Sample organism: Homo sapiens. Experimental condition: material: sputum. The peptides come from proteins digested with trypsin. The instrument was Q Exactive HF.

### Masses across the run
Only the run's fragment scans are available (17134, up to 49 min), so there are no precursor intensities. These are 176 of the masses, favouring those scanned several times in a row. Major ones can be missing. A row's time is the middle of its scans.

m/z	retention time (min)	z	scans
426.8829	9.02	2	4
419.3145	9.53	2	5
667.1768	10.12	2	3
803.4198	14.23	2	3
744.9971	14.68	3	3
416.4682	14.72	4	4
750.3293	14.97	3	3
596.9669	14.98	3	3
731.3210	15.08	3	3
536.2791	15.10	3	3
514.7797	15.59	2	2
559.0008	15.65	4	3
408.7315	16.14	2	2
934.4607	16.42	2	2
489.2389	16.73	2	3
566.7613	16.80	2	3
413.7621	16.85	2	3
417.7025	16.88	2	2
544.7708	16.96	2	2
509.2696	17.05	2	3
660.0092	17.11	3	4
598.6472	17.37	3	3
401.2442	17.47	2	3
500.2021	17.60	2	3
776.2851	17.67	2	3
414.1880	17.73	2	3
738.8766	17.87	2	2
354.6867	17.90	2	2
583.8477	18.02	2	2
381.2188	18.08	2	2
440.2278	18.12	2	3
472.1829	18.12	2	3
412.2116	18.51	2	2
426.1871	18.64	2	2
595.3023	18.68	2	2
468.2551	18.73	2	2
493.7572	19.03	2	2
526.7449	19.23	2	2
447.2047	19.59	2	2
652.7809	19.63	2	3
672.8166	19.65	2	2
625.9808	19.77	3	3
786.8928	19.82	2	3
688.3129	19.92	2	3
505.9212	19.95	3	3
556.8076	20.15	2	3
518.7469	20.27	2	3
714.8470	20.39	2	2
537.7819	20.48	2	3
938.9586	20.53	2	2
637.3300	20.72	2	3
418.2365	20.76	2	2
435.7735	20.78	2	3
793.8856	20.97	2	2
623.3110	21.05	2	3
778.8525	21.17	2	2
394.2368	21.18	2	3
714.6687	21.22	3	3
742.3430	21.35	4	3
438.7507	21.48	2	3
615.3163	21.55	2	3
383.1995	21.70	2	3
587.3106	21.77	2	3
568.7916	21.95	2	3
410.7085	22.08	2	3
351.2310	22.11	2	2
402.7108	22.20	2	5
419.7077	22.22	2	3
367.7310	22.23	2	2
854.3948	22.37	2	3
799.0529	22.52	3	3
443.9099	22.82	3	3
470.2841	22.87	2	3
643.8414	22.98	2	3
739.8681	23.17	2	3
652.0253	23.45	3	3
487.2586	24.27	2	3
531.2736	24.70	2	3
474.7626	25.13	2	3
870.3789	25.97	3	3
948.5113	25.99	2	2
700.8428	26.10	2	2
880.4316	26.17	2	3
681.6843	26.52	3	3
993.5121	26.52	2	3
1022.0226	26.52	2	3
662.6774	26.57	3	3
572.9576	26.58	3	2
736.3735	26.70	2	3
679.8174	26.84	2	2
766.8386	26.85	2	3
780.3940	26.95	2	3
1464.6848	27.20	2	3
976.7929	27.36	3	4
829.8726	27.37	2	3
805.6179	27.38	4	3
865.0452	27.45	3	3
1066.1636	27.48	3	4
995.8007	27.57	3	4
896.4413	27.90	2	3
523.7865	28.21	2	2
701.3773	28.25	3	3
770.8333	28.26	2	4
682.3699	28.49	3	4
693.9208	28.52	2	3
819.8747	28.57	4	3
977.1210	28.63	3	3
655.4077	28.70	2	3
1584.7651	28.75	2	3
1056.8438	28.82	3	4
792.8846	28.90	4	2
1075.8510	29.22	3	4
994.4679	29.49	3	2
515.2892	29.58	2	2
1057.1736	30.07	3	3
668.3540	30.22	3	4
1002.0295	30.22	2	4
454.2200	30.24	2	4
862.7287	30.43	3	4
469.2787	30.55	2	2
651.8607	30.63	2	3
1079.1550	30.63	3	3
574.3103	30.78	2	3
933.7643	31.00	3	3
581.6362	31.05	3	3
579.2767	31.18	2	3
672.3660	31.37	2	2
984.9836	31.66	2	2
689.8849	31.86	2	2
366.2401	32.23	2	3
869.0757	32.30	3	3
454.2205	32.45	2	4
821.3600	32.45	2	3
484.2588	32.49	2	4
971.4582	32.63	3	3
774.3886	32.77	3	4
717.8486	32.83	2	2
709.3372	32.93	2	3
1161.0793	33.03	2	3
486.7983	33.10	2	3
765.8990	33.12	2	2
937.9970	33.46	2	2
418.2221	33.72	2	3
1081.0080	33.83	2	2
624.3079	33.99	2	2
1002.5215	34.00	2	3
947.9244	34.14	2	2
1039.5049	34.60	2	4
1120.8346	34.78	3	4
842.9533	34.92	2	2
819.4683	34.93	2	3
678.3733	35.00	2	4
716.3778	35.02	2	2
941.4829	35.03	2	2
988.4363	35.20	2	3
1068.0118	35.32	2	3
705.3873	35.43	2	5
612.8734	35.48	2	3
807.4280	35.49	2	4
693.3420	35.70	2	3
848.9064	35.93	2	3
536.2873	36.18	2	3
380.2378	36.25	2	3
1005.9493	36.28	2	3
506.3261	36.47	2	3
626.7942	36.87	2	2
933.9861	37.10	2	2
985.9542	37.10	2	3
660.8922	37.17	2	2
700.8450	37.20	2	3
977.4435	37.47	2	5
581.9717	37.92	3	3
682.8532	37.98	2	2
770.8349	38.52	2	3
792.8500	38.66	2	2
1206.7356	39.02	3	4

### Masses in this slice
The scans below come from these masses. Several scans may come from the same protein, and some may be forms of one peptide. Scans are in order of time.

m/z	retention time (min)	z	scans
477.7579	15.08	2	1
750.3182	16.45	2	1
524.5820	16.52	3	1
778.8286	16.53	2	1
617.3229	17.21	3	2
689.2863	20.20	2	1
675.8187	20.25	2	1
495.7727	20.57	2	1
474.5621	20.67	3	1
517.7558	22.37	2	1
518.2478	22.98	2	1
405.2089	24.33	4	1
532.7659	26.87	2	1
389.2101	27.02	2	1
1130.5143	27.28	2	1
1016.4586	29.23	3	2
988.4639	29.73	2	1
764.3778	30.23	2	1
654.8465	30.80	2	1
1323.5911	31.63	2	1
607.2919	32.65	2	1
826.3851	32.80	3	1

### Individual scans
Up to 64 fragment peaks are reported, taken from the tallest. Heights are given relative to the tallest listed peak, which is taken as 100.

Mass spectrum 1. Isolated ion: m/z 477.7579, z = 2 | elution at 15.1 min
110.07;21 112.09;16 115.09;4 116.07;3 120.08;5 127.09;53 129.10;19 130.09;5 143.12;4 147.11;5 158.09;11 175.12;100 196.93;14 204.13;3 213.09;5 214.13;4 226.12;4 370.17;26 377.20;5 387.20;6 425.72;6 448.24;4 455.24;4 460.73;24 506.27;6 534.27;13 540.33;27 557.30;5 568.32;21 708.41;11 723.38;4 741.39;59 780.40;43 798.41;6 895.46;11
Sequences that fit:
  [Carbamidomethyl]-RPSGIPDR - very likely, 85%
  something else - long shot, 15%
Protein: Immunoglobulin lambda variable 1-51 (IGLV1-51, P01701) (or a close relative)
Peak labels: 175.12 (y1) | 741.39 (y7) | 780.40 (b7) | 540.33 (a5) | 370.17 (y3-NH3) | 568.32 (b5) | 112.09 (Imm-R-NH3) | 158.09 (y1-NH3) | 387.20 (y3) | 213.09 (internal PD) | 557.30 (y5) | 214.13 (b1) | 455.24 (b4) | 723.38 (y7-H2O)

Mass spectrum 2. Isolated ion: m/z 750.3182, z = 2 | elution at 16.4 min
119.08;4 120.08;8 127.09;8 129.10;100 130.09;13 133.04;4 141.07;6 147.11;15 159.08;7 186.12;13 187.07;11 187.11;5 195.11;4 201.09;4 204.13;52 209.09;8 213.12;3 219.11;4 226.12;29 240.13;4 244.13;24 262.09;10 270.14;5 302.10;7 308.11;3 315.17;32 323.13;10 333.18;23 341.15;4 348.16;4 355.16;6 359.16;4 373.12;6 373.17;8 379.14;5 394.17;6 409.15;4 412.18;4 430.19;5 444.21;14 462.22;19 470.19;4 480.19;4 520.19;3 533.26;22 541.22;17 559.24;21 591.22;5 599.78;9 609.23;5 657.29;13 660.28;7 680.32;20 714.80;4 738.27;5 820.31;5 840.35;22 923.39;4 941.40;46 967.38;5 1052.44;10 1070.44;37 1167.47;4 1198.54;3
Sequences that fit:
  ADDKETC[Carbamidomethyl]FAEEGK - near certain, 99%
Protein: Albumin (ALB, P02768)
Peak labels: 129.10 (y1-H2O) | 204.13 (y2) | 941.40 (y8) | 1070.44 (y9) | 315.17 (y3-H2O) | 244.13 (internal DK) | 333.18 (y3) | 840.35 (y7) | 533.26 (y5) | 559.24 (b5) | 680.32 (y6) | 462.22 (y4) | 541.22 (b5-H2O) | 147.11 (y1) | 444.21 (y4-H2O) | 130.09 (y1-NH3) | 186.12 (y2-H2O) | 657.29 (y11++) | 187.07 (b2) | 262.09 (internal TC[Carbamidomethyl]) | 1052.44 (y9-H2O) | 599.78 (y10++) | 120.08 (Imm-F) | 373.17 (internal DKE) | 660.28 (b6) | 302.10 (b3) | 159.08 (a2) | 355.16 (internal DKE-H2O) | 820.31 (b7) | 967.38 (b8) | 379.14 (internal C[Carbamidomethyl]FA) | 430.19 (b4) | 187.11 (y2-NH3) | 1167.47 (b10) | 201.09 (internal AE) | 412.18 (b4-H2O) | 714.80 (y12++) | 480.19 (internal TC[Carbamidomethyl]FA) | 409.15 (internal TC[Carbamidomethyl]F) | 923.39 (y8-H2O) | 359.16 (internal DDK) | 348.16 (internal FAE) | 133.04 (Imm-C(cam)) | 219.11 (internal FA) | 1198.54 (y10) | 308.11 (internal C[Carbamidomethyl]F)

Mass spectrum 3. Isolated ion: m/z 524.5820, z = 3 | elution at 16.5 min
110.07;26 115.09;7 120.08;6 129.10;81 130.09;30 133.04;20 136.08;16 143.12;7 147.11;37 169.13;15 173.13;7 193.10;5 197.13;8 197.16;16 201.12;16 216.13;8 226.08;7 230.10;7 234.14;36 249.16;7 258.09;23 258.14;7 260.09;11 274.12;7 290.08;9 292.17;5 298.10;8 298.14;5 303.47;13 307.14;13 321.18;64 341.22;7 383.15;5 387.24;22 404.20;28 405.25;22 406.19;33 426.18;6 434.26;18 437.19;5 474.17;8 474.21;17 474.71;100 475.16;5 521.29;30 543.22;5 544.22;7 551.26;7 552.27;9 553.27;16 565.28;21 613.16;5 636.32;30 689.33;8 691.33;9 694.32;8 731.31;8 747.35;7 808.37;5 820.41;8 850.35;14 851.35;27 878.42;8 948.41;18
Sequences that fit:
  KYIC[Carbamidomethyl]ENQDSISSK - near certain, 99%
Protein: Albumin (ALB, P02768)
Peak labels: 129.10 (y1-H2O) | 321.18 (y3) | 147.11 (y1) | 234.14 (y2) | 521.29 (y5) | 130.09 (y1-NH3) | 636.32 (y6) | 387.24 (b3-H2O) | 405.25 (b3) | 565.28 (b4) | 133.04 (Imm-C(cam)) | 434.26 (y4) | 136.08 (Imm-Y) | 216.13 (y2-H2O) | 878.42 (y8) | 694.32 (b5) | 747.35 (y7-NH3) | 437.19 (internal YIC[Carbamidomethyl]) | 292.17 (b2) | 808.37 (b6)

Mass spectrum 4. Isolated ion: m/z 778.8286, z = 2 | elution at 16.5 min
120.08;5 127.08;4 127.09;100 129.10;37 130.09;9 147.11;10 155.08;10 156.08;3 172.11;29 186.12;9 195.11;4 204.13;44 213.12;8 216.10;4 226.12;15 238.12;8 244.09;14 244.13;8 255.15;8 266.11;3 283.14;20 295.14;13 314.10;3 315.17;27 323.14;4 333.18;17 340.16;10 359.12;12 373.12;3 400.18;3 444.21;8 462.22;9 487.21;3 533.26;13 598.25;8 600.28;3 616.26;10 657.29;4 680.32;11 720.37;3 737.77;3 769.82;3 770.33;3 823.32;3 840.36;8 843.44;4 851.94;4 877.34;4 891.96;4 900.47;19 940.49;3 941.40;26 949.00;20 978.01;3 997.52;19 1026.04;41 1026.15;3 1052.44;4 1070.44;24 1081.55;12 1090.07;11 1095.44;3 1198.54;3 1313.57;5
Against scan 2, the neutral mass is about 57.02 Da heavier. Shared peaks include scan 2's y4, y5, y6, y7, y8, y9, y10 and y11++. Moved by the same mass: scan 2's b2 to 244.09, b3 to 359.12, b4 to 487.21, b5 to 616.26, b7 to 877.34.
Sequences that fit:
  [Carbamidomethyl]-ADDKETC[Carbamidomethyl]FAEEGK - likely, 70%
  something else - long shot, 30%
Protein: Albumin (ALB, P02768), if the peptide is right
Peak labels: 204.13 (y2) | 129.10 (y1-H2O) | 315.17 (y3-H2O) | 941.40 (y8) | 1070.44 (y9) | 333.18 (y3) | 244.09 (b2) | 533.26 (y5) | 359.12 (b3) | 680.32 (y6) | 616.26 (b5) | 147.11 (y1) | 462.22 (y4) | 186.12 (y2-H2O) | 130.09 (y1-NH3) | 444.21 (y4-H2O) | 840.36 (y7) | 598.25 (b5-H2O) | 1313.57 (y11) | 120.08 (Imm-F) | 1052.44 (y9-H2O) | 216.10 (a2) | 877.34 (b7) | 657.29 (y11++) | 1198.54 (y10) | 1095.44 (b9) | 487.21 (b4) | 823.32 (y7-NH3) | 769.82 (parent-H2O++)

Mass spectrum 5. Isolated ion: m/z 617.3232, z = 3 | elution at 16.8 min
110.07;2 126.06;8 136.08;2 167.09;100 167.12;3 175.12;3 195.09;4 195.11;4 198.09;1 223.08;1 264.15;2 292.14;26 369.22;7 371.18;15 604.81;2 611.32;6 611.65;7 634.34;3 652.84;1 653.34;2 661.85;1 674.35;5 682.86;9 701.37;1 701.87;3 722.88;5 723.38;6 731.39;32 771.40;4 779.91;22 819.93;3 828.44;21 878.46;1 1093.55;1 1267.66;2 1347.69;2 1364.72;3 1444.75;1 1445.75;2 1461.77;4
Sequences that fit:
  [Carbamidomethyl]-HPPPPPFQNQQRPPR - likely, 75%
  H[Carbamidomethyl]PPPPPFQNQQRPPR - long shot, 15%
Positional isomers that this scan does not fully resolve.
Protein: Proline-rich protein 4 (PRR4, Q16378)
Peak labels (first sequence): 167.09 (a1) | 731.39 (y12++) | 292.14 (b2) | 779.91 (y13++) | 828.44 (y14++) | 371.18 (b3-H2O) | 682.86 (y11++) | 611.65 (parent-NH3+++) | 369.22 (y3) | 723.38 (y12-NH3++ isotope) | 611.32 (parent-H2O+++) | 722.88 (y12-NH3++) | 674.35 (y11-NH3++) | 195.11 (internal PP) | 1461.77 (y12) | 195.09 (b1) | 771.40 (y13-NH3++) | 819.93 (y14-NH3++) | 175.12 (y1) | 167.12 (internal PP-CO) | 1364.72 (y11) | 634.34 (y10++) | 1267.66 (y10) | 1347.69 (y11-NH3) | 264.15 (a2) | 1445.75 (y12-NH3 isotope) | 110.07 (Imm-H) | 878.46 (y7-NH3) | 1444.75 (y12-NH3)

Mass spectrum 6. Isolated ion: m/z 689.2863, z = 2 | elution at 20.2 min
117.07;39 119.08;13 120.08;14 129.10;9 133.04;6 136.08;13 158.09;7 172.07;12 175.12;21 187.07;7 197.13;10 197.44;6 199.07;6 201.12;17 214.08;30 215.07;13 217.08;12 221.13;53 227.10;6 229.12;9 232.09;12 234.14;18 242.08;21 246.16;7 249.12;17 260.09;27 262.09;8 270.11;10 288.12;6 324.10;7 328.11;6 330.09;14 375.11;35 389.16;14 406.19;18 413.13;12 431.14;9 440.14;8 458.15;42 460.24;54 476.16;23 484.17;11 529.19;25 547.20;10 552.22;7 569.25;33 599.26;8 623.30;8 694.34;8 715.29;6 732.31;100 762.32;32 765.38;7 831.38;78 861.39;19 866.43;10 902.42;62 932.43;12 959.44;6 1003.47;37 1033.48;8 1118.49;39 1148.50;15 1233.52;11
Sequences that fit:
  [Carbamidomethyl]-SDDTAVYYC[Carbamidomethyl]AR - very likely, 90%
Protein: Immunoglobulin heavy variable 1-18 (IGHV1-18, A0A0C4DH31) (or a close relative)
Peak labels: 732.31 (y5) | 831.38 (y6) | 902.42 (y7) | 458.15 (b4-H2O) | 117.07 (a1) | 1118.49 (y9) | 1003.47 (y8) | 375.11 (b3) | 569.25 (y4) | 260.09 (b2) | 529.19 (b5-H2O) | 476.16 (b4) | 175.12 (y1) | 242.08 (b2-H2O) | 406.19 (y3) | 389.16 (y3-NH3) | 136.08 (Imm-Y) | 217.08 (internal DT) | 232.09 (a2) | 1233.52 (y10) | 270.11 (internal DTA-H2O) | 547.20 (b5) | 324.10 (internal YC[Carbamidomethyl]) | 552.22 (y4-NH3) | 158.09 (y1-NH3) | 246.16 (y2) | 133.04 (Imm-C(cam)) | 199.07 (internal DT-H2O) | 715.29 (y5-NH3) | 288.12 (internal DTA)

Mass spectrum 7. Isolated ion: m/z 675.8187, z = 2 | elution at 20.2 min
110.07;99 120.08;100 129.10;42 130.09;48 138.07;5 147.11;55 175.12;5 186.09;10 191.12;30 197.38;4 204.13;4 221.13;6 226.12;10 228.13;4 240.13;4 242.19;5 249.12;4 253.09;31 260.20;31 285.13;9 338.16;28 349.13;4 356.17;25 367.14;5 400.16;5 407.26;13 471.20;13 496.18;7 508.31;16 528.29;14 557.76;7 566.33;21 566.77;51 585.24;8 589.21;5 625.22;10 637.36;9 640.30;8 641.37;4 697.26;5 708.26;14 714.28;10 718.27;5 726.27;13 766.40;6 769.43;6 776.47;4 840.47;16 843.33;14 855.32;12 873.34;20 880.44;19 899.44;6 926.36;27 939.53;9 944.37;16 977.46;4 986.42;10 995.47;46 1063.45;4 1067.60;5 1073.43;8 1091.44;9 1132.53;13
Sequences that fit:
  AFHDNEETFLK - near certain, 99%
Protein: Albumin (ALB, P02768)
Peak labels: 120.08 (Imm-F) | 110.07 (Imm-H) | 147.11 (y1) | 566.77 (y9++) | 130.09 (y1-NH3) | 995.47 (y8) | 129.10 (y1-H2O) | 260.20 (y2) | 253.09 (internal HD) | 191.12 (a2) | 338.16 (b3-H2O) | 926.36 (b8-H2O) | 356.17 (b3) | 880.44 (y7) | 944.37 (b8) | 508.31 (y4) | 843.33 (b7) | 1132.53 (y9) | 471.20 (b4) | 407.26 (y3) | 714.28 (b6) | 1091.44 (b9) | 285.13 (internal FH) | 637.36 (y5) | 640.30 (y10++) | 1073.43 (b9-H2O) | 585.24 (b5) | 496.18 (internal HDNE) | 557.76 (y9-H2O++) | 766.40 (y6) | 221.13 (internal TF-CO) | 400.16 (internal FHD) | 242.19 (y2-H2O) | 697.26 (b6-NH3) | 367.14 (internal HDN) | 1063.45 (a9) | 249.12 (internal TF) | 977.46 (y8-H2O)

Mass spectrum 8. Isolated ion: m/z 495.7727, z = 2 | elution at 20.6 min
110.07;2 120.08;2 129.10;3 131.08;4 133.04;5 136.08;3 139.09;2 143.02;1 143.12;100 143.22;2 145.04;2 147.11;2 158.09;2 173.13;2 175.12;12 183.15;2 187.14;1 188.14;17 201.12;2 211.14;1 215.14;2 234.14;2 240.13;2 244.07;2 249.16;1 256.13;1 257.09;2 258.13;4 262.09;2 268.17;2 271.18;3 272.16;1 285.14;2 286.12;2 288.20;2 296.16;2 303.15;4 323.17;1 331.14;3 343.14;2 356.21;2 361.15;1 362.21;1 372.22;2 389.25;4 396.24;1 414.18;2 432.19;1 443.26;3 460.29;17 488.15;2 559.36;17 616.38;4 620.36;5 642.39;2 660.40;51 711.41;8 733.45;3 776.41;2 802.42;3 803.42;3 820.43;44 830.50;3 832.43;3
Sequences that fit:
  [Carbamidomethyl]-LC[Carbamidomethyl]TVATLR - very likely, 85%
  something else - long shot, 15%
Protein: Albumin (ALB, P02768)
Peak labels: 143.12 (a1) | 660.40 (y6) | 820.43 (y7) | 559.36 (y5) | 460.29 (y4) | 175.12 (y1) | 133.04 (Imm-C(cam)) | 389.25 (y3) | 303.15 (a2) | 331.14 (b2) | 271.18 (y2-NH3) | 802.42 (y7-H2O) | 443.26 (y4-NH3) | 372.22 (y3-NH3) | 158.09 (y1-NH3) | 201.12 (internal TV) | 288.20 (y2) | 642.39 (y6-H2O) | 173.13 (internal TV-CO) | 414.18 (b3-H2O) | 343.14 (internal C[Carbamidomethyl]TV-H2O) | 215.14 (internal TL) | 244.07 (internal C[Carbamidomethyl]T-H2O) | 262.09 (internal C[Carbamidomethyl]T) | 187.14 (internal TL-CO) | 272.16 (internal TVA) | 432.19 (b3) | 361.15 (internal C[Carbamidomethyl]TV)

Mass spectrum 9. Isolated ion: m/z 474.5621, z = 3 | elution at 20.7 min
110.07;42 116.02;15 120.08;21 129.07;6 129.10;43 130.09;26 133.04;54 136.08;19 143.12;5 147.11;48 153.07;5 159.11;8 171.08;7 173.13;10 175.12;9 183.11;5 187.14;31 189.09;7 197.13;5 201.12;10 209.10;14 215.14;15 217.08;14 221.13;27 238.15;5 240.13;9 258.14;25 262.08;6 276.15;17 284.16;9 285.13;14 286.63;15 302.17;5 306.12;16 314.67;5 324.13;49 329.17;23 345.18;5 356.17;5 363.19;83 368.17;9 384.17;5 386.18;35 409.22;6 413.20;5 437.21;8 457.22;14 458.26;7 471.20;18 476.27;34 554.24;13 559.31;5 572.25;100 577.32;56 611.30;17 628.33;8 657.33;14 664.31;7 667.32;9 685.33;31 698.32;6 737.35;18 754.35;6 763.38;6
Sequences that fit:
  TFHADIC[Carbamidomethyl]TLSEK - near certain, 99%
Protein: Albumin (ALB, P02768)
Peak labels: 572.25 (b5) | 363.19 (y3) | 577.32 (y5) | 133.04 (Imm-C(cam)) | 324.13 (internal HAD) | 147.11 (y1) | 129.10 (y1-H2O) | 110.07 (Imm-H) | 386.18 (b3) | 476.27 (y4) | 187.14 (internal TL-CO) | 685.33 (b6) | 221.13 (a2) | 130.09 (y1-NH3) | 258.14 (y2-H2O) | 120.08 (Imm-F) | 471.20 (internal FHAD) | 737.35 (y6) | 276.15 (y2) | 215.14 (internal TL) | 286.63 (b5++) | 209.10 (internal HA) | 285.13 (internal FH) | 657.33 (a6) | 217.08 (internal SE) | 457.22 (b4) | 554.24 (b5-H2O) | 201.12 (internal LS) | 173.13 (internal LS-CO) | 284.16 (internal TLS-H2O) | 667.32 (b6-H2O) | 368.17 (b3-H2O) | 437.21 (internal HADI) | 458.26 (y4-H2O) | 189.09 (internal SE-CO) | 262.08 (internal C[Carbamidomethyl]T) | 345.18 (y3-H2O) | 559.31 (y5-H2O) | 356.17 (internal FHA) | 183.11 (internal LS-H2O) | 302.17 (internal TLS) | 197.13 (internal TL-H2O)

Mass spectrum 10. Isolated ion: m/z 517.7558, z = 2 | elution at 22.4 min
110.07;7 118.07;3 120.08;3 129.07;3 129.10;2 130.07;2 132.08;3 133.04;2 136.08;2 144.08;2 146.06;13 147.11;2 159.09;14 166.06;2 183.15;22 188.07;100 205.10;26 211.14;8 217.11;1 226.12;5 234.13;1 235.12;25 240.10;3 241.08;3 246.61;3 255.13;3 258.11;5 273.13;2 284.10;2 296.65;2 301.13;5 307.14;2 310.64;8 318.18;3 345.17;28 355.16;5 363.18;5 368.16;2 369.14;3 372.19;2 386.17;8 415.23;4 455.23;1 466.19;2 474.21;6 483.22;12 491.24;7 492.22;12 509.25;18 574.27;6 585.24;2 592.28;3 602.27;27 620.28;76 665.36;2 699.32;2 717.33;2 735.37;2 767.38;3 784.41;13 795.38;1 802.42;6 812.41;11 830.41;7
Sequences that fit:
  HPQEQPLW - near certain, 99%
Protein: Proline-rich protein 4 (PRR4, Q16378)
Peak labels: 620.28 (b5) | 345.17 (b3-H2O) | 602.27 (b5-H2O) | 205.10 (y1) | 235.12 (b2) | 183.15 (internal PL-CO) | 509.25 (parent-NH3++) | 159.09 (Imm-W) | 483.22 (internal PQEQ) | 492.22 (b4) | 812.41 (b7-H2O) | 310.64 (b5++) | 211.14 (internal PL) | 386.17 (internal QEQ) | 830.41 (b7) | 110.07 (Imm-H) | 474.21 (b4-H2O) | 802.42 (a7) | 226.12 (internal PQ) | 258.11 (internal QE) | 363.18 (b3) | 355.16 (internal PQE) | 415.23 (y3) | 318.18 (y2) | 592.28 (a5) | 240.10 (internal QE-H2O) | 246.61 (b4++) | 717.33 (b6) | 368.16 (internal QEQ-H2O) | 699.32 (b6-H2O) | 217.11 (b2-H2O)

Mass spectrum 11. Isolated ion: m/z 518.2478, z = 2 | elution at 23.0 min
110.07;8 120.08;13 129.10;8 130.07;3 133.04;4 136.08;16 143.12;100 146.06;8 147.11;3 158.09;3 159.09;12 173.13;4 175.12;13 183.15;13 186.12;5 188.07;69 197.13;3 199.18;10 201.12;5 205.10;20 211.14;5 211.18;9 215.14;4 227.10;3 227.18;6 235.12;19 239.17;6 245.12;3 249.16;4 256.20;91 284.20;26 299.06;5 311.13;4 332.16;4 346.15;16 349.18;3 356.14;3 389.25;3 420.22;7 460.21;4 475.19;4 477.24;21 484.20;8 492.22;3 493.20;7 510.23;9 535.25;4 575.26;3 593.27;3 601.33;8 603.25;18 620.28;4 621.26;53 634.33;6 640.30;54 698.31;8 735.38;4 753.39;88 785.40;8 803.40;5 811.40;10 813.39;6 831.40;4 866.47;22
Against scan 10, the neutral mass is about 0.98 Da heavier. Shared peaks include scan 10's b2 and y1. Moved by the same mass, divided by the ion's charge: scan 10's b4 to 493.20, b5 to 621.26, b5++ to 311.13, b7 to 831.40.
Sequences that fit:
  HPQ[Deamidated]EQPLW - very likely, 90%
  HPQEQ[Deamidated]PLW - long shot, 5%
Positional isomers that this scan does not fully resolve.
Protein: Proline-rich protein 4 (PRR4, Q16378)
Peak labels (first sequence): 621.26 (b5) | 205.10 (y1) | 235.12 (b2) | 603.25 (b5-H2O) | 346.15 (b3-H2O) | 159.09 (Imm-W) | 110.07 (Imm-H) | 493.20 (b4) | 813.39 (b7-H2O) | 803.40 (a7) | 475.19 (b4-H2O) | 311.13 (b5++) | 831.40 (b7) | 593.27 (a5)

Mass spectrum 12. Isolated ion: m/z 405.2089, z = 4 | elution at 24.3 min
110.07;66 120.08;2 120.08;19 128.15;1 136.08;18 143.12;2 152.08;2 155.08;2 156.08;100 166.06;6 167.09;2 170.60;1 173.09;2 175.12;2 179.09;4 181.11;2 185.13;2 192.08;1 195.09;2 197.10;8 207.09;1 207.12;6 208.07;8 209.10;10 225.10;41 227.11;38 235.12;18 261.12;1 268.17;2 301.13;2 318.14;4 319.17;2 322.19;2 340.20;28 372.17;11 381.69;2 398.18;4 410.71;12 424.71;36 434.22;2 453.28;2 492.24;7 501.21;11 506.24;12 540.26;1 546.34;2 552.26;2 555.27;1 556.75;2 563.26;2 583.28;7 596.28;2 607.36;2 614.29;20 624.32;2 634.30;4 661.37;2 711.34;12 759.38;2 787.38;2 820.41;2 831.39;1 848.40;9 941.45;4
Sequences that fit:
  SHFELPHYPGLLAH - near certain, 99%
Protein: Mucin-7 (MUC7, Q8TAX7)
Peak labels: 156.08 (y1) | 110.07 (Imm-H) | 225.10 (b2) | 227.11 (y2) | 424.71 (b7++) | 340.20 (y3) | 614.29 (b5) | 120.08 (Imm-F) | 235.12 (internal PH) | 136.08 (Imm-Y) | 506.24 (b8++) | 711.34 (b6) | 372.17 (b3) | 501.21 (b4) | 209.10 (y2-H2O) | 848.40 (b7) | 197.10 (a2) | 583.28 (b10++) | 207.12 (internal PH-CO) | 318.14 (internal YPG) | 398.18 (internal PHY) | 301.13 (internal HY) | 552.26 (internal PHYPG) | 155.08 (internal PG) | 820.41 (a7) | 185.13 (internal LA) | 322.19 (y3-H2O) | 453.28 (y4) | 607.36 (y6) | 268.17 (internal PGL) | 596.28 (b5-H2O) | 207.09 (b2-H2O) | 261.12 (internal YP) | 170.60 (y3++)

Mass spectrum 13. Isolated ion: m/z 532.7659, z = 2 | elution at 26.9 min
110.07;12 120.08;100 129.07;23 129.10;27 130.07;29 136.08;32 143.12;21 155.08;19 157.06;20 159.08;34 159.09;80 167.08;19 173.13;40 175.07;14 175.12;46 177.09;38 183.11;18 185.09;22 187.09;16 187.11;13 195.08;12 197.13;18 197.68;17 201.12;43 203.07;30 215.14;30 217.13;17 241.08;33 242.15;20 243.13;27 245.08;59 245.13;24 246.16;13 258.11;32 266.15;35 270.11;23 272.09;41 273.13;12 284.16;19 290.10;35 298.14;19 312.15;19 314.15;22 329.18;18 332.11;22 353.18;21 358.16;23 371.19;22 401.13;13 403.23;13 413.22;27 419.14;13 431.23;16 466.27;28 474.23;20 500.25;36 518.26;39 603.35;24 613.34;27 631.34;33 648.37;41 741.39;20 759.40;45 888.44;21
Sequences that fit:
  FPSVSLQEAS - near certain, 99%
Protein: Proline-rich protein 4 (PRR4, Q16378)
Peak labels: 120.08 (Imm-F) | 759.40 (b7) | 518.26 (b5) | 177.09 (y2) | 500.25 (b5-H2O) | 266.15 (internal PSV-H2O) | 159.08 (y2-H2O) | 631.34 (b6) | 613.34 (b6-H2O) | 413.22 (b4-H2O) | 603.35 (a6) | 245.13 (b2) | 314.15 (b3-H2O) | 371.19 (internal LQE) | 353.18 (internal LQE-H2O) | 888.44 (b8) | 741.39 (b7-H2O) | 284.16 (internal PSV) | 329.18 (internal SLQ) | 217.13 (a2) | 431.23 (b4) | 403.23 (a4)

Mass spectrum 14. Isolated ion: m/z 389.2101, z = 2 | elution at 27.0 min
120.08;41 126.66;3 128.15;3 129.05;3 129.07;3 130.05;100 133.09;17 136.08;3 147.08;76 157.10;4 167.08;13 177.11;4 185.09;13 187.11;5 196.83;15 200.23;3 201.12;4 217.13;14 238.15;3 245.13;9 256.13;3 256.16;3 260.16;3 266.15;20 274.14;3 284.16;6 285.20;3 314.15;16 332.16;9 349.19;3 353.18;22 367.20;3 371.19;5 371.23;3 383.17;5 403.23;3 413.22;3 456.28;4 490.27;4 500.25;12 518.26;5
Sequences that fit:
  FPSVSLQ - very likely, 90%
Protein: Proline-rich protein 4 (PRR4, Q16378)
Peak labels: 130.05 (y1-NH3) | 147.08 (y1) | 120.08 (Imm-F) | 266.15 (internal PSV-H2O) | 314.15 (b3-H2O) | 217.13 (a2) | 185.09 (internal PS) | 167.08 (internal PS-H2O) | 500.25 (b5-H2O) | 245.13 (b2) | 332.16 (b3) | 284.16 (internal PSV) | 518.26 (b5) | 187.11 (internal SV) | 371.19 (internal PSVS) | 490.27 (a5) | 157.10 (internal PS-CO) | 201.12 (internal SL) | 256.13 (internal SVS-H2O) | 413.22 (b4-H2O) | 260.16 (y2) | 274.14 (internal SVS) | 129.07 (y1-H2O)

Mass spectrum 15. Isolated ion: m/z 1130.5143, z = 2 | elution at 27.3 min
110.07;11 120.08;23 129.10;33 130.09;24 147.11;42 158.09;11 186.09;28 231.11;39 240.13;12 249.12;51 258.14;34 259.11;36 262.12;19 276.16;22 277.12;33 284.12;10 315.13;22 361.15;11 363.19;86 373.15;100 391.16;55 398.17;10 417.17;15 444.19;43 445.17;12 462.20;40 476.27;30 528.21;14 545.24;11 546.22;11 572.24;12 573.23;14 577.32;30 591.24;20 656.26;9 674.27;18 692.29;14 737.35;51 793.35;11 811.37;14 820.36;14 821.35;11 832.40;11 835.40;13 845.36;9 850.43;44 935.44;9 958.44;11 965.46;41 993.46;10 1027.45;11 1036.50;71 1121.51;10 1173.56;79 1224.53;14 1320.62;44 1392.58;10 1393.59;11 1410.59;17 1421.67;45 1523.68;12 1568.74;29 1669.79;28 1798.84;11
Compared with scan 9, the neutral mass is about 838.35 Da heavier. The peaks in common include scan 9's y1, y2, y3, y4, y5 and y6. Moved by the same mass: scan 9's b3 to 1224.53 (b10 here), b5 to 1410.59 (b12 here), b6 to 1523.68 (b13 here).
Sequences that fit:
  EFNAETFTFHADIC[Carbamidomethyl]TLSEK - near certain, 99%
Protein: Albumin (ALB, P02768)
Peak labels: 373.15 (b3-H2O) | 363.19 (y3) | 1173.56 (y10) | 1036.50 (y9) | 391.16 (b3) | 249.12 (a2) | 737.35 (y6) | 1421.67 (y12) | 1320.62 (y11) | 850.43 (y7) | 444.19 (b4-H2O) | 147.11 (y1) | 965.46 (y8) | 462.20 (b4) | 259.11 (b2-H2O) | 258.14 (y2-H2O) | 129.10 (y1-H2O) | 277.12 (b2) | 577.32 (y5) | 476.27 (y4) | 1568.74 (y13) | 1669.79 (y14) | 186.09 (internal NA) | 130.09 (y1-NH3) | 120.08 (Imm-F) | 315.13 (internal NAE) | 276.16 (y2) | 591.24 (b5) | 262.12 (internal FN) | 674.27 (b6-H2O) | 1410.59 (b12) | 1224.53 (b10) | 573.23 (b5-H2O) | 692.29 (b6) | 835.40 (y14++) | 445.17 (b4-NH3) | 1523.68 (b13) | 1798.84 (y15) | 1393.59 (b12-H2O isotope) | 821.35 (b7-H2O) | 110.07 (Imm-H) | 158.09 (internal NA-CO) | 1392.58 (b12-H2O) | 1121.51 (parent-H2O++) | 935.44 (y16++)

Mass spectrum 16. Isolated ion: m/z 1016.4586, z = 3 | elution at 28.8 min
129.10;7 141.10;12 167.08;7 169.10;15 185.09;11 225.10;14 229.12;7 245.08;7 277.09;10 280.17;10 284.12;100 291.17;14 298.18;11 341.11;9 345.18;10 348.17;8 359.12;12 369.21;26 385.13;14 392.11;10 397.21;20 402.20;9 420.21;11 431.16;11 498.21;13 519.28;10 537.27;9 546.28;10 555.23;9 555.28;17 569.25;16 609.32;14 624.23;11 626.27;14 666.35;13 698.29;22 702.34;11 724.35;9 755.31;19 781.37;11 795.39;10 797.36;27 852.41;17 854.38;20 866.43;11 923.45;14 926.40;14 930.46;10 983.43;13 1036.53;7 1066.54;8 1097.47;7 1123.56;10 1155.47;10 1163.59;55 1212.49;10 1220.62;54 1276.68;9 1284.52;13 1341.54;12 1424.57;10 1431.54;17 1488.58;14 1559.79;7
Sequences that fit:
  SHC[Carbamidomethyl]IAEVENDEM[Oxidation]PADLPSLAADFVE[Carbamidomethyl]SK - long shot, 35%
  SHC[Carbamidomethyl]IAEVENDEM[Oxidation]PADLPSLAADFVESK[Carbamidomethyl] - long shot, 10%
  something else - toss-up, 55%
Positional isomers that this scan does not fully resolve.
Protein: Albumin (ALB, P02768), if the peptide is right
Peak labels (first sequence): 284.12 (internal PAD) | 1220.62 (y11) | 797.36 (b7) | 369.21 (internal PSLA) | 698.29 (b6) | 397.21 (internal PADL) | 1431.54 (b12) | 555.28 (internal PSLAAD) | 852.41 (y7) | 569.25 (b5) | 926.40 (b8) | 923.45 (y8) | 385.13 (b3) | 225.10 (b2) | 498.21 (b4) | 1284.52 (b11) | 666.35 (y5) | 359.12 (internal END) | 298.18 (internal LPS) | 781.37 (y6) | 420.21 (y3) | 431.16 (internal M[Oxidation]PAD) | 1155.47 (b10) | 519.28 (y4) | 392.11 (internal DEM[Oxidation]) | 1123.56 (y10) | 280.17 (internal LPS-H2O) | 341.11 (internal END-H2O) | 402.20 (y3-H2O) | 1036.53 (y9) | 129.10 (y1-H2O)

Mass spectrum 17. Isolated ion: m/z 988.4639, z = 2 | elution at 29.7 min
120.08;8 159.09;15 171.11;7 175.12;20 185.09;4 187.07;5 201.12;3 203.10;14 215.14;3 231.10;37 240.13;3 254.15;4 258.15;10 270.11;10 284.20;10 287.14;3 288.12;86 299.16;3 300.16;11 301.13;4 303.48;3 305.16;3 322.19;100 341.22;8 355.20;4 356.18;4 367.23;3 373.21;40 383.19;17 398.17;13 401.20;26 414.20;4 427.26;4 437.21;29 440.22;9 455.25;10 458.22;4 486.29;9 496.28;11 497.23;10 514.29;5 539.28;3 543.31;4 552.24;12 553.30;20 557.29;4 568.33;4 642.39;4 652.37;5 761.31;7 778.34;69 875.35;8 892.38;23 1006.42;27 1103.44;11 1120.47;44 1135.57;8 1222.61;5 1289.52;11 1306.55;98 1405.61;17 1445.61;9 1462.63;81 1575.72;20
Sequences that fit:
  TEGLLGVWNNNPEDDFR - near certain, 99%
Protein: Mucin-4 (MUC4, Q99102)
Peak labels: 322.19 (y2) | 1306.55 (y10) | 288.12 (b3) | 1462.63 (y12) | 778.34 (y6) | 1120.47 (y9) | 373.21 (a4) | 231.10 (b2) | 437.21 (y3) | 1006.42 (y8) | 401.20 (b4) | 892.38 (y7) | 553.30 (b6-H2O) | 175.12 (y1) | 1575.72 (y13) | 383.19 (b4-H2O) | 1405.61 (y11) | 159.09 (Imm-W) | 203.10 (a2) | 552.24 (y4) | 1289.52 (y10-NH3) | 496.28 (b5-H2O) | 1103.44 (y9-NH3) | 300.16 (internal EGL) | 284.20 (internal GLL) | 270.11 (b3-H2O) | 486.29 (a5) | 1445.61 (y12-NH3) | 875.35 (y7-NH3) | 120.08 (Imm-F) | 341.22 (internal GLLG) | 761.31 (y6-NH3) | 171.11 (internal GL) | 187.07 (internal EG) | 652.37 (b7-H2O) | 514.29 (b5) | 301.13 (internal WN) | 305.16 (y2-NH3)

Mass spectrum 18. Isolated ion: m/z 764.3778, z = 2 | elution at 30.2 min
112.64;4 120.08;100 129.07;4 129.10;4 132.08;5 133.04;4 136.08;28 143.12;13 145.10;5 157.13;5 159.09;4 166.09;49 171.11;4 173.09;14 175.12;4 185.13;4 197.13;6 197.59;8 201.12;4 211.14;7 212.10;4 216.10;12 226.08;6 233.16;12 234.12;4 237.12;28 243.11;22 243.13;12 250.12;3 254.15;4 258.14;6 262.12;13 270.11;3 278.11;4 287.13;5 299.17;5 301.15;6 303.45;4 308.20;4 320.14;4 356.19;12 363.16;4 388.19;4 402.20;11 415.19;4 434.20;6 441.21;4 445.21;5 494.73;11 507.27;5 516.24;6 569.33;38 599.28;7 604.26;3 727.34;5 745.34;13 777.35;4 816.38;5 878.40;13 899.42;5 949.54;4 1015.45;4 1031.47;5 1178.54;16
Sequences that fit:
  TAQTGSAQATNFIAF - near certain, 99%
Protein: Mucin-4 (MUC4, Q99102)
Peak labels: 120.08 (Imm-F) | 166.09 (y1) | 237.12 (y2) | 1178.54 (b12) | 173.09 (b2) | 262.12 (internal NF) | 745.34 (b8) | 216.10 (internal TN) | 402.20 (b4) | 599.28 (b7-H2O) | 301.15 (b3) | 434.20 (internal ATNF) | 727.34 (b8-H2O) | 816.38 (b9) | 287.13 (internal QTG) | 145.10 (a2) | 157.13 (internal IA-CO) | 899.42 (b10-H2O) | 1031.47 (b11) | 185.13 (internal IA) | 234.12 (internal NF-CO) | 441.21 (b5-H2O) | 363.16 (internal TNF) | 415.19 (internal QATN)

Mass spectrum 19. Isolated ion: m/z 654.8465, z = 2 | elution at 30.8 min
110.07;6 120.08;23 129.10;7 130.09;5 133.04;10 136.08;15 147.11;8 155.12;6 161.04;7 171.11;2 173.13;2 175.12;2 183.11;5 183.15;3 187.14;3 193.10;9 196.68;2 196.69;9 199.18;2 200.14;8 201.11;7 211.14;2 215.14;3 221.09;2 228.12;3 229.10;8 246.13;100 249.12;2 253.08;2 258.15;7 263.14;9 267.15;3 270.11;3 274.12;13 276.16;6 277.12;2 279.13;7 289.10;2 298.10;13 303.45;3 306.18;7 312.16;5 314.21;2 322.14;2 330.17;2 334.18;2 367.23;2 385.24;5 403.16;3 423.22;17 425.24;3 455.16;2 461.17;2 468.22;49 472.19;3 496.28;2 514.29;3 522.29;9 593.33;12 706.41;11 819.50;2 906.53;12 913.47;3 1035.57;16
Sequences that fit:
  C[Carbamidomethyl]IESLIAVFQ[Deamidated]K - near certain, 99%
Protein: Protein S100-A11 (S100A11, P31949)
Peak labels: 246.13 (a2) | 120.08 (Imm-F) | 423.22 (y3) | 1035.57 (y9) | 274.12 (b2) | 906.53 (y8) | 593.33 (y5) | 706.41 (y6) | 133.04 (a1) | 522.29 (y4) | 147.11 (y1) | 258.15 (y2-H2O) | 129.10 (y1-H2O) | 276.16 (y2) | 312.16 (internal IES-H2O) | 385.24 (internal SLIA) | 130.09 (y1-NH3) | 403.16 (b3) | 472.19 (b4-H2O) | 314.21 (internal SLI) | 171.11 (internal AV) | 249.12 (internal FQ[Deamidated]-CO) | 819.50 (y7) | 277.12 (internal FQ[Deamidated]) | 330.17 (internal IES)

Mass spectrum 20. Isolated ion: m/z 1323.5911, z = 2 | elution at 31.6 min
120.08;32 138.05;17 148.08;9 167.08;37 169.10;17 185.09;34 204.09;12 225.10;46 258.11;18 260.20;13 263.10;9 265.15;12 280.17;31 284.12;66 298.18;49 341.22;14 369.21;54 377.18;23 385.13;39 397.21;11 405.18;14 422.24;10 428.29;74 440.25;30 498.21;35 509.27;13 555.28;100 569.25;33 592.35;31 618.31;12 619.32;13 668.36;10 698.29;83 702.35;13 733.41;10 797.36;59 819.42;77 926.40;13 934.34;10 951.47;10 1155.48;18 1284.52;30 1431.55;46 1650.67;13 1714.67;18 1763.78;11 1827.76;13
Sequences that fit:
  SHC[Carbamidomethyl]IAEVENDEM[Oxidation]PADLPSLAADFV - near certain, 99%
Protein: Albumin (ALB, P02768)
Peak labels: 555.28 (internal PSLAAD) | 698.29 (b6) | 819.42 (y8) | 284.12 (internal PAD) | 797.36 (b7) | 369.21 (internal PSLA) | 298.18 (internal LPS) | 225.10 (b2) | 1431.55 (b12) | 385.13 (b3) | 167.08 (internal PS-H2O) | 498.21 (b4) | 185.09 (internal PS) | 569.25 (b5) | 120.08 (Imm-F) | 280.17 (internal LPS-H2O) | 1284.52 (b11) | 440.25 (internal PSLAA) | 1714.67 (b15) | 258.11 (internal AAD) | 1155.48 (b10) | 169.10 (internal PA) | 405.18 (internal AADF) | 1827.76 (b16) | 926.40 (b8) | 1650.67 (b15-CH4SO) | 265.15 (y2) | 397.21 (internal PADL) | 263.10 (internal DF)

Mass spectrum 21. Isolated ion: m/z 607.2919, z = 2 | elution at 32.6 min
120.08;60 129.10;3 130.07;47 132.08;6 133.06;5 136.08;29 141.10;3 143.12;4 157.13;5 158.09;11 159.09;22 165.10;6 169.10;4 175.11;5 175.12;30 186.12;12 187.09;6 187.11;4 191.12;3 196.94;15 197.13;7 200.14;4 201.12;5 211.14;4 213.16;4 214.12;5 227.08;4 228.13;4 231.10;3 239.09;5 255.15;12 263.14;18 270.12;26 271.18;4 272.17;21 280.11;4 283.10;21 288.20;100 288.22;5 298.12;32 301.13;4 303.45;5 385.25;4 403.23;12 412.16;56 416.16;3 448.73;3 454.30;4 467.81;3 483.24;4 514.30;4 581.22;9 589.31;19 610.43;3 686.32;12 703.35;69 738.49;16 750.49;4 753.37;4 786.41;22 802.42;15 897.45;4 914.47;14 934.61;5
Sequences that fit:
  [Gln->pyro-Glu]-QWNVNWDIR - near certain, 99%
Protein: Fermitin family homolog 3 (FERMT3, Q86UX7)
Peak labels: 288.20 (y2) | 703.35 (y5) | 412.16 (b3) | 298.12 (b2) | 175.12 (y1) | 270.12 (a2) | 159.09 (Imm-W) | 589.31 (y4) | 802.42 (y6) | 186.12 (internal NV-CO) | 403.23 (y3) | 686.32 (y5-NH3) | 158.09 (y1-NH3) | 214.12 (internal NV) | 301.13 (internal WN) | 280.11 (b2-H2O) | 271.18 (y2-NH3) | 416.16 (internal NWD)

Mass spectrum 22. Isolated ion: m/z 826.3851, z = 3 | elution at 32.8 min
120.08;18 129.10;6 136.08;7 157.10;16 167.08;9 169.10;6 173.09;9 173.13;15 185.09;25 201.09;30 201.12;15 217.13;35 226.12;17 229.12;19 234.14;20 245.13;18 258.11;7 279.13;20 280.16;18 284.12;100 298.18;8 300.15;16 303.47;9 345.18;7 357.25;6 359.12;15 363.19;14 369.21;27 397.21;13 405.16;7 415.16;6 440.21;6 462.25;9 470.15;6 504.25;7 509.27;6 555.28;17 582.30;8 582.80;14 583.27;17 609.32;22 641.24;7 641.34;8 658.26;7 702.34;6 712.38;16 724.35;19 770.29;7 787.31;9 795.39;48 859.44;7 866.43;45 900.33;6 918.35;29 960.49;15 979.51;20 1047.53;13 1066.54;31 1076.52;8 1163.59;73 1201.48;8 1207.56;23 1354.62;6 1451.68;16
Sequences that fit:
  AEVENDEMPADLPSLAADFVESK - near certain, 99%
Protein: Albumin (ALB, P02768)
Peak labels: 284.12 (internal PAD) | 1163.59 (y11) | 795.39 (y7) | 866.43 (y8) | 1066.54 (y10) | 201.09 (b2) | 918.35 (b8) | 369.21 (internal PSLA) | 185.09 (internal PS) | 609.32 (y5) | 979.51 (y9) | 234.14 (y2) | 724.35 (y6) | 229.12 (internal EV) | 280.16 (internal LPS-H2O) | 120.08 (Imm-F) | 555.28 (internal PSLAAD) | 300.15 (b3) | 157.10 (internal PS-CO) | 173.13 (internal SL-CO) | 359.12 (internal END) | 201.12 (internal SL) | 363.19 (y3) | 397.21 (internal PADL) | 167.08 (internal PS-H2O) | 787.31 (b7) | 462.25 (y4) | 173.09 (a2) | 582.30 (y11++) | 298.18 (internal LPS) | 345.18 (y3-H2O) | 770.29 (b7-NH3) | 658.26 (b6) | 641.24 (b6-NH3) | 258.11 (internal AAD) | 129.10 (y1-H2O) | 415.16 (internal MPAD) | 900.33 (b8-H2O) | 169.10 (internal PA)

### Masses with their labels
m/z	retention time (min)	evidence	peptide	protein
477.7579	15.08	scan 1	[Carbamidomethyl]-RPSGIPDR	IGLV1-51 (or a close relative)
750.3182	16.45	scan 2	ADDKETC[Carbamidomethyl]FAEEGK	ALB
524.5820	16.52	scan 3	KYIC[Carbamidomethyl]ENQDSISSK	ALB
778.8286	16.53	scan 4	[Carbamidomethyl]-ADDKETC[Carbamidomethyl]FAEEGK (uncertain)	ALB, if the peptide is right
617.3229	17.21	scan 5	[Carbamidomethyl]-HPPPPPFQNQQRPPR (site uncertain)	PRR4
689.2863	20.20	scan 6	[Carbamidomethyl]-SDDTAVYYC[Carbamidomethyl]AR	IGHV1-18 (or a close relative)
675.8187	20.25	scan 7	AFHDNEETFLK	ALB
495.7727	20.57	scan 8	[Carbamidomethyl]-LC[Carbamidomethyl]TVATLR	ALB
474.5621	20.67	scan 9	TFHADIC[Carbamidomethyl]TLSEK	ALB
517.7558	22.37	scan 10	HPQEQPLW	PRR4
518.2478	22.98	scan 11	HPQ[Deamidated]EQPLW (site uncertain)	PRR4
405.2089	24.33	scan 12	SHFELPHYPGLLAH	MUC7
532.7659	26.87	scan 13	FPSVSLQEAS	PRR4
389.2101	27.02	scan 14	FPSVSLQ	PRR4
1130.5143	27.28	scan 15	EFNAETFTFHADIC[Carbamidomethyl]TLSEK	ALB
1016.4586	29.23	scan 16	SHC[Carbamidomethyl]IAEVENDEM[Oxidation]PADLPSLAADFVE[Carbamidomethyl]SK (only a guess)	ALB, if the peptide is right
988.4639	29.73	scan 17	TEGLLGVWNNNPEDDFR	MUC4
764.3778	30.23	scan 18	TAQTGSAQATNFIAF	MUC4
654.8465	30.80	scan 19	C[Carbamidomethyl]IESLIAVFQ[Deamidated]K	S100A11
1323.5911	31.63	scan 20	SHC[Carbamidomethyl]IAEVENDEM[Oxidation]PADLPSLAADFV	ALB
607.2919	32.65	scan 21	[Gln->pyro-Glu]-QWNVNWDIR	FERMT3
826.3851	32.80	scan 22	AEVENDEMPADLPSLAADFVESK	ALB

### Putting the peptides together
- Scans 2, 3, 7, 8, 9, 15, 20 and 22: 8 peptides of Albumin (ALB, P02768). These scans cover residues 98-105, 150-160, 286-298, 311-337, 525-543 and 585-597 of its 609 residues. Scans 4 and 16 may belong here too.
- Scans 5, 10, 11, 13 and 14: 4 peptides of Proline-rich protein 4 (PRR4, Q16378). These scans cover residues 82-96, 107-116 and 127-134 of its 134 residues.
- Scans 17 and 18: 2 peptides of Mucin-4 (MUC4, Q99102). These scans cover residues 4724-4738 and 4833-4849 of its 5412 residues.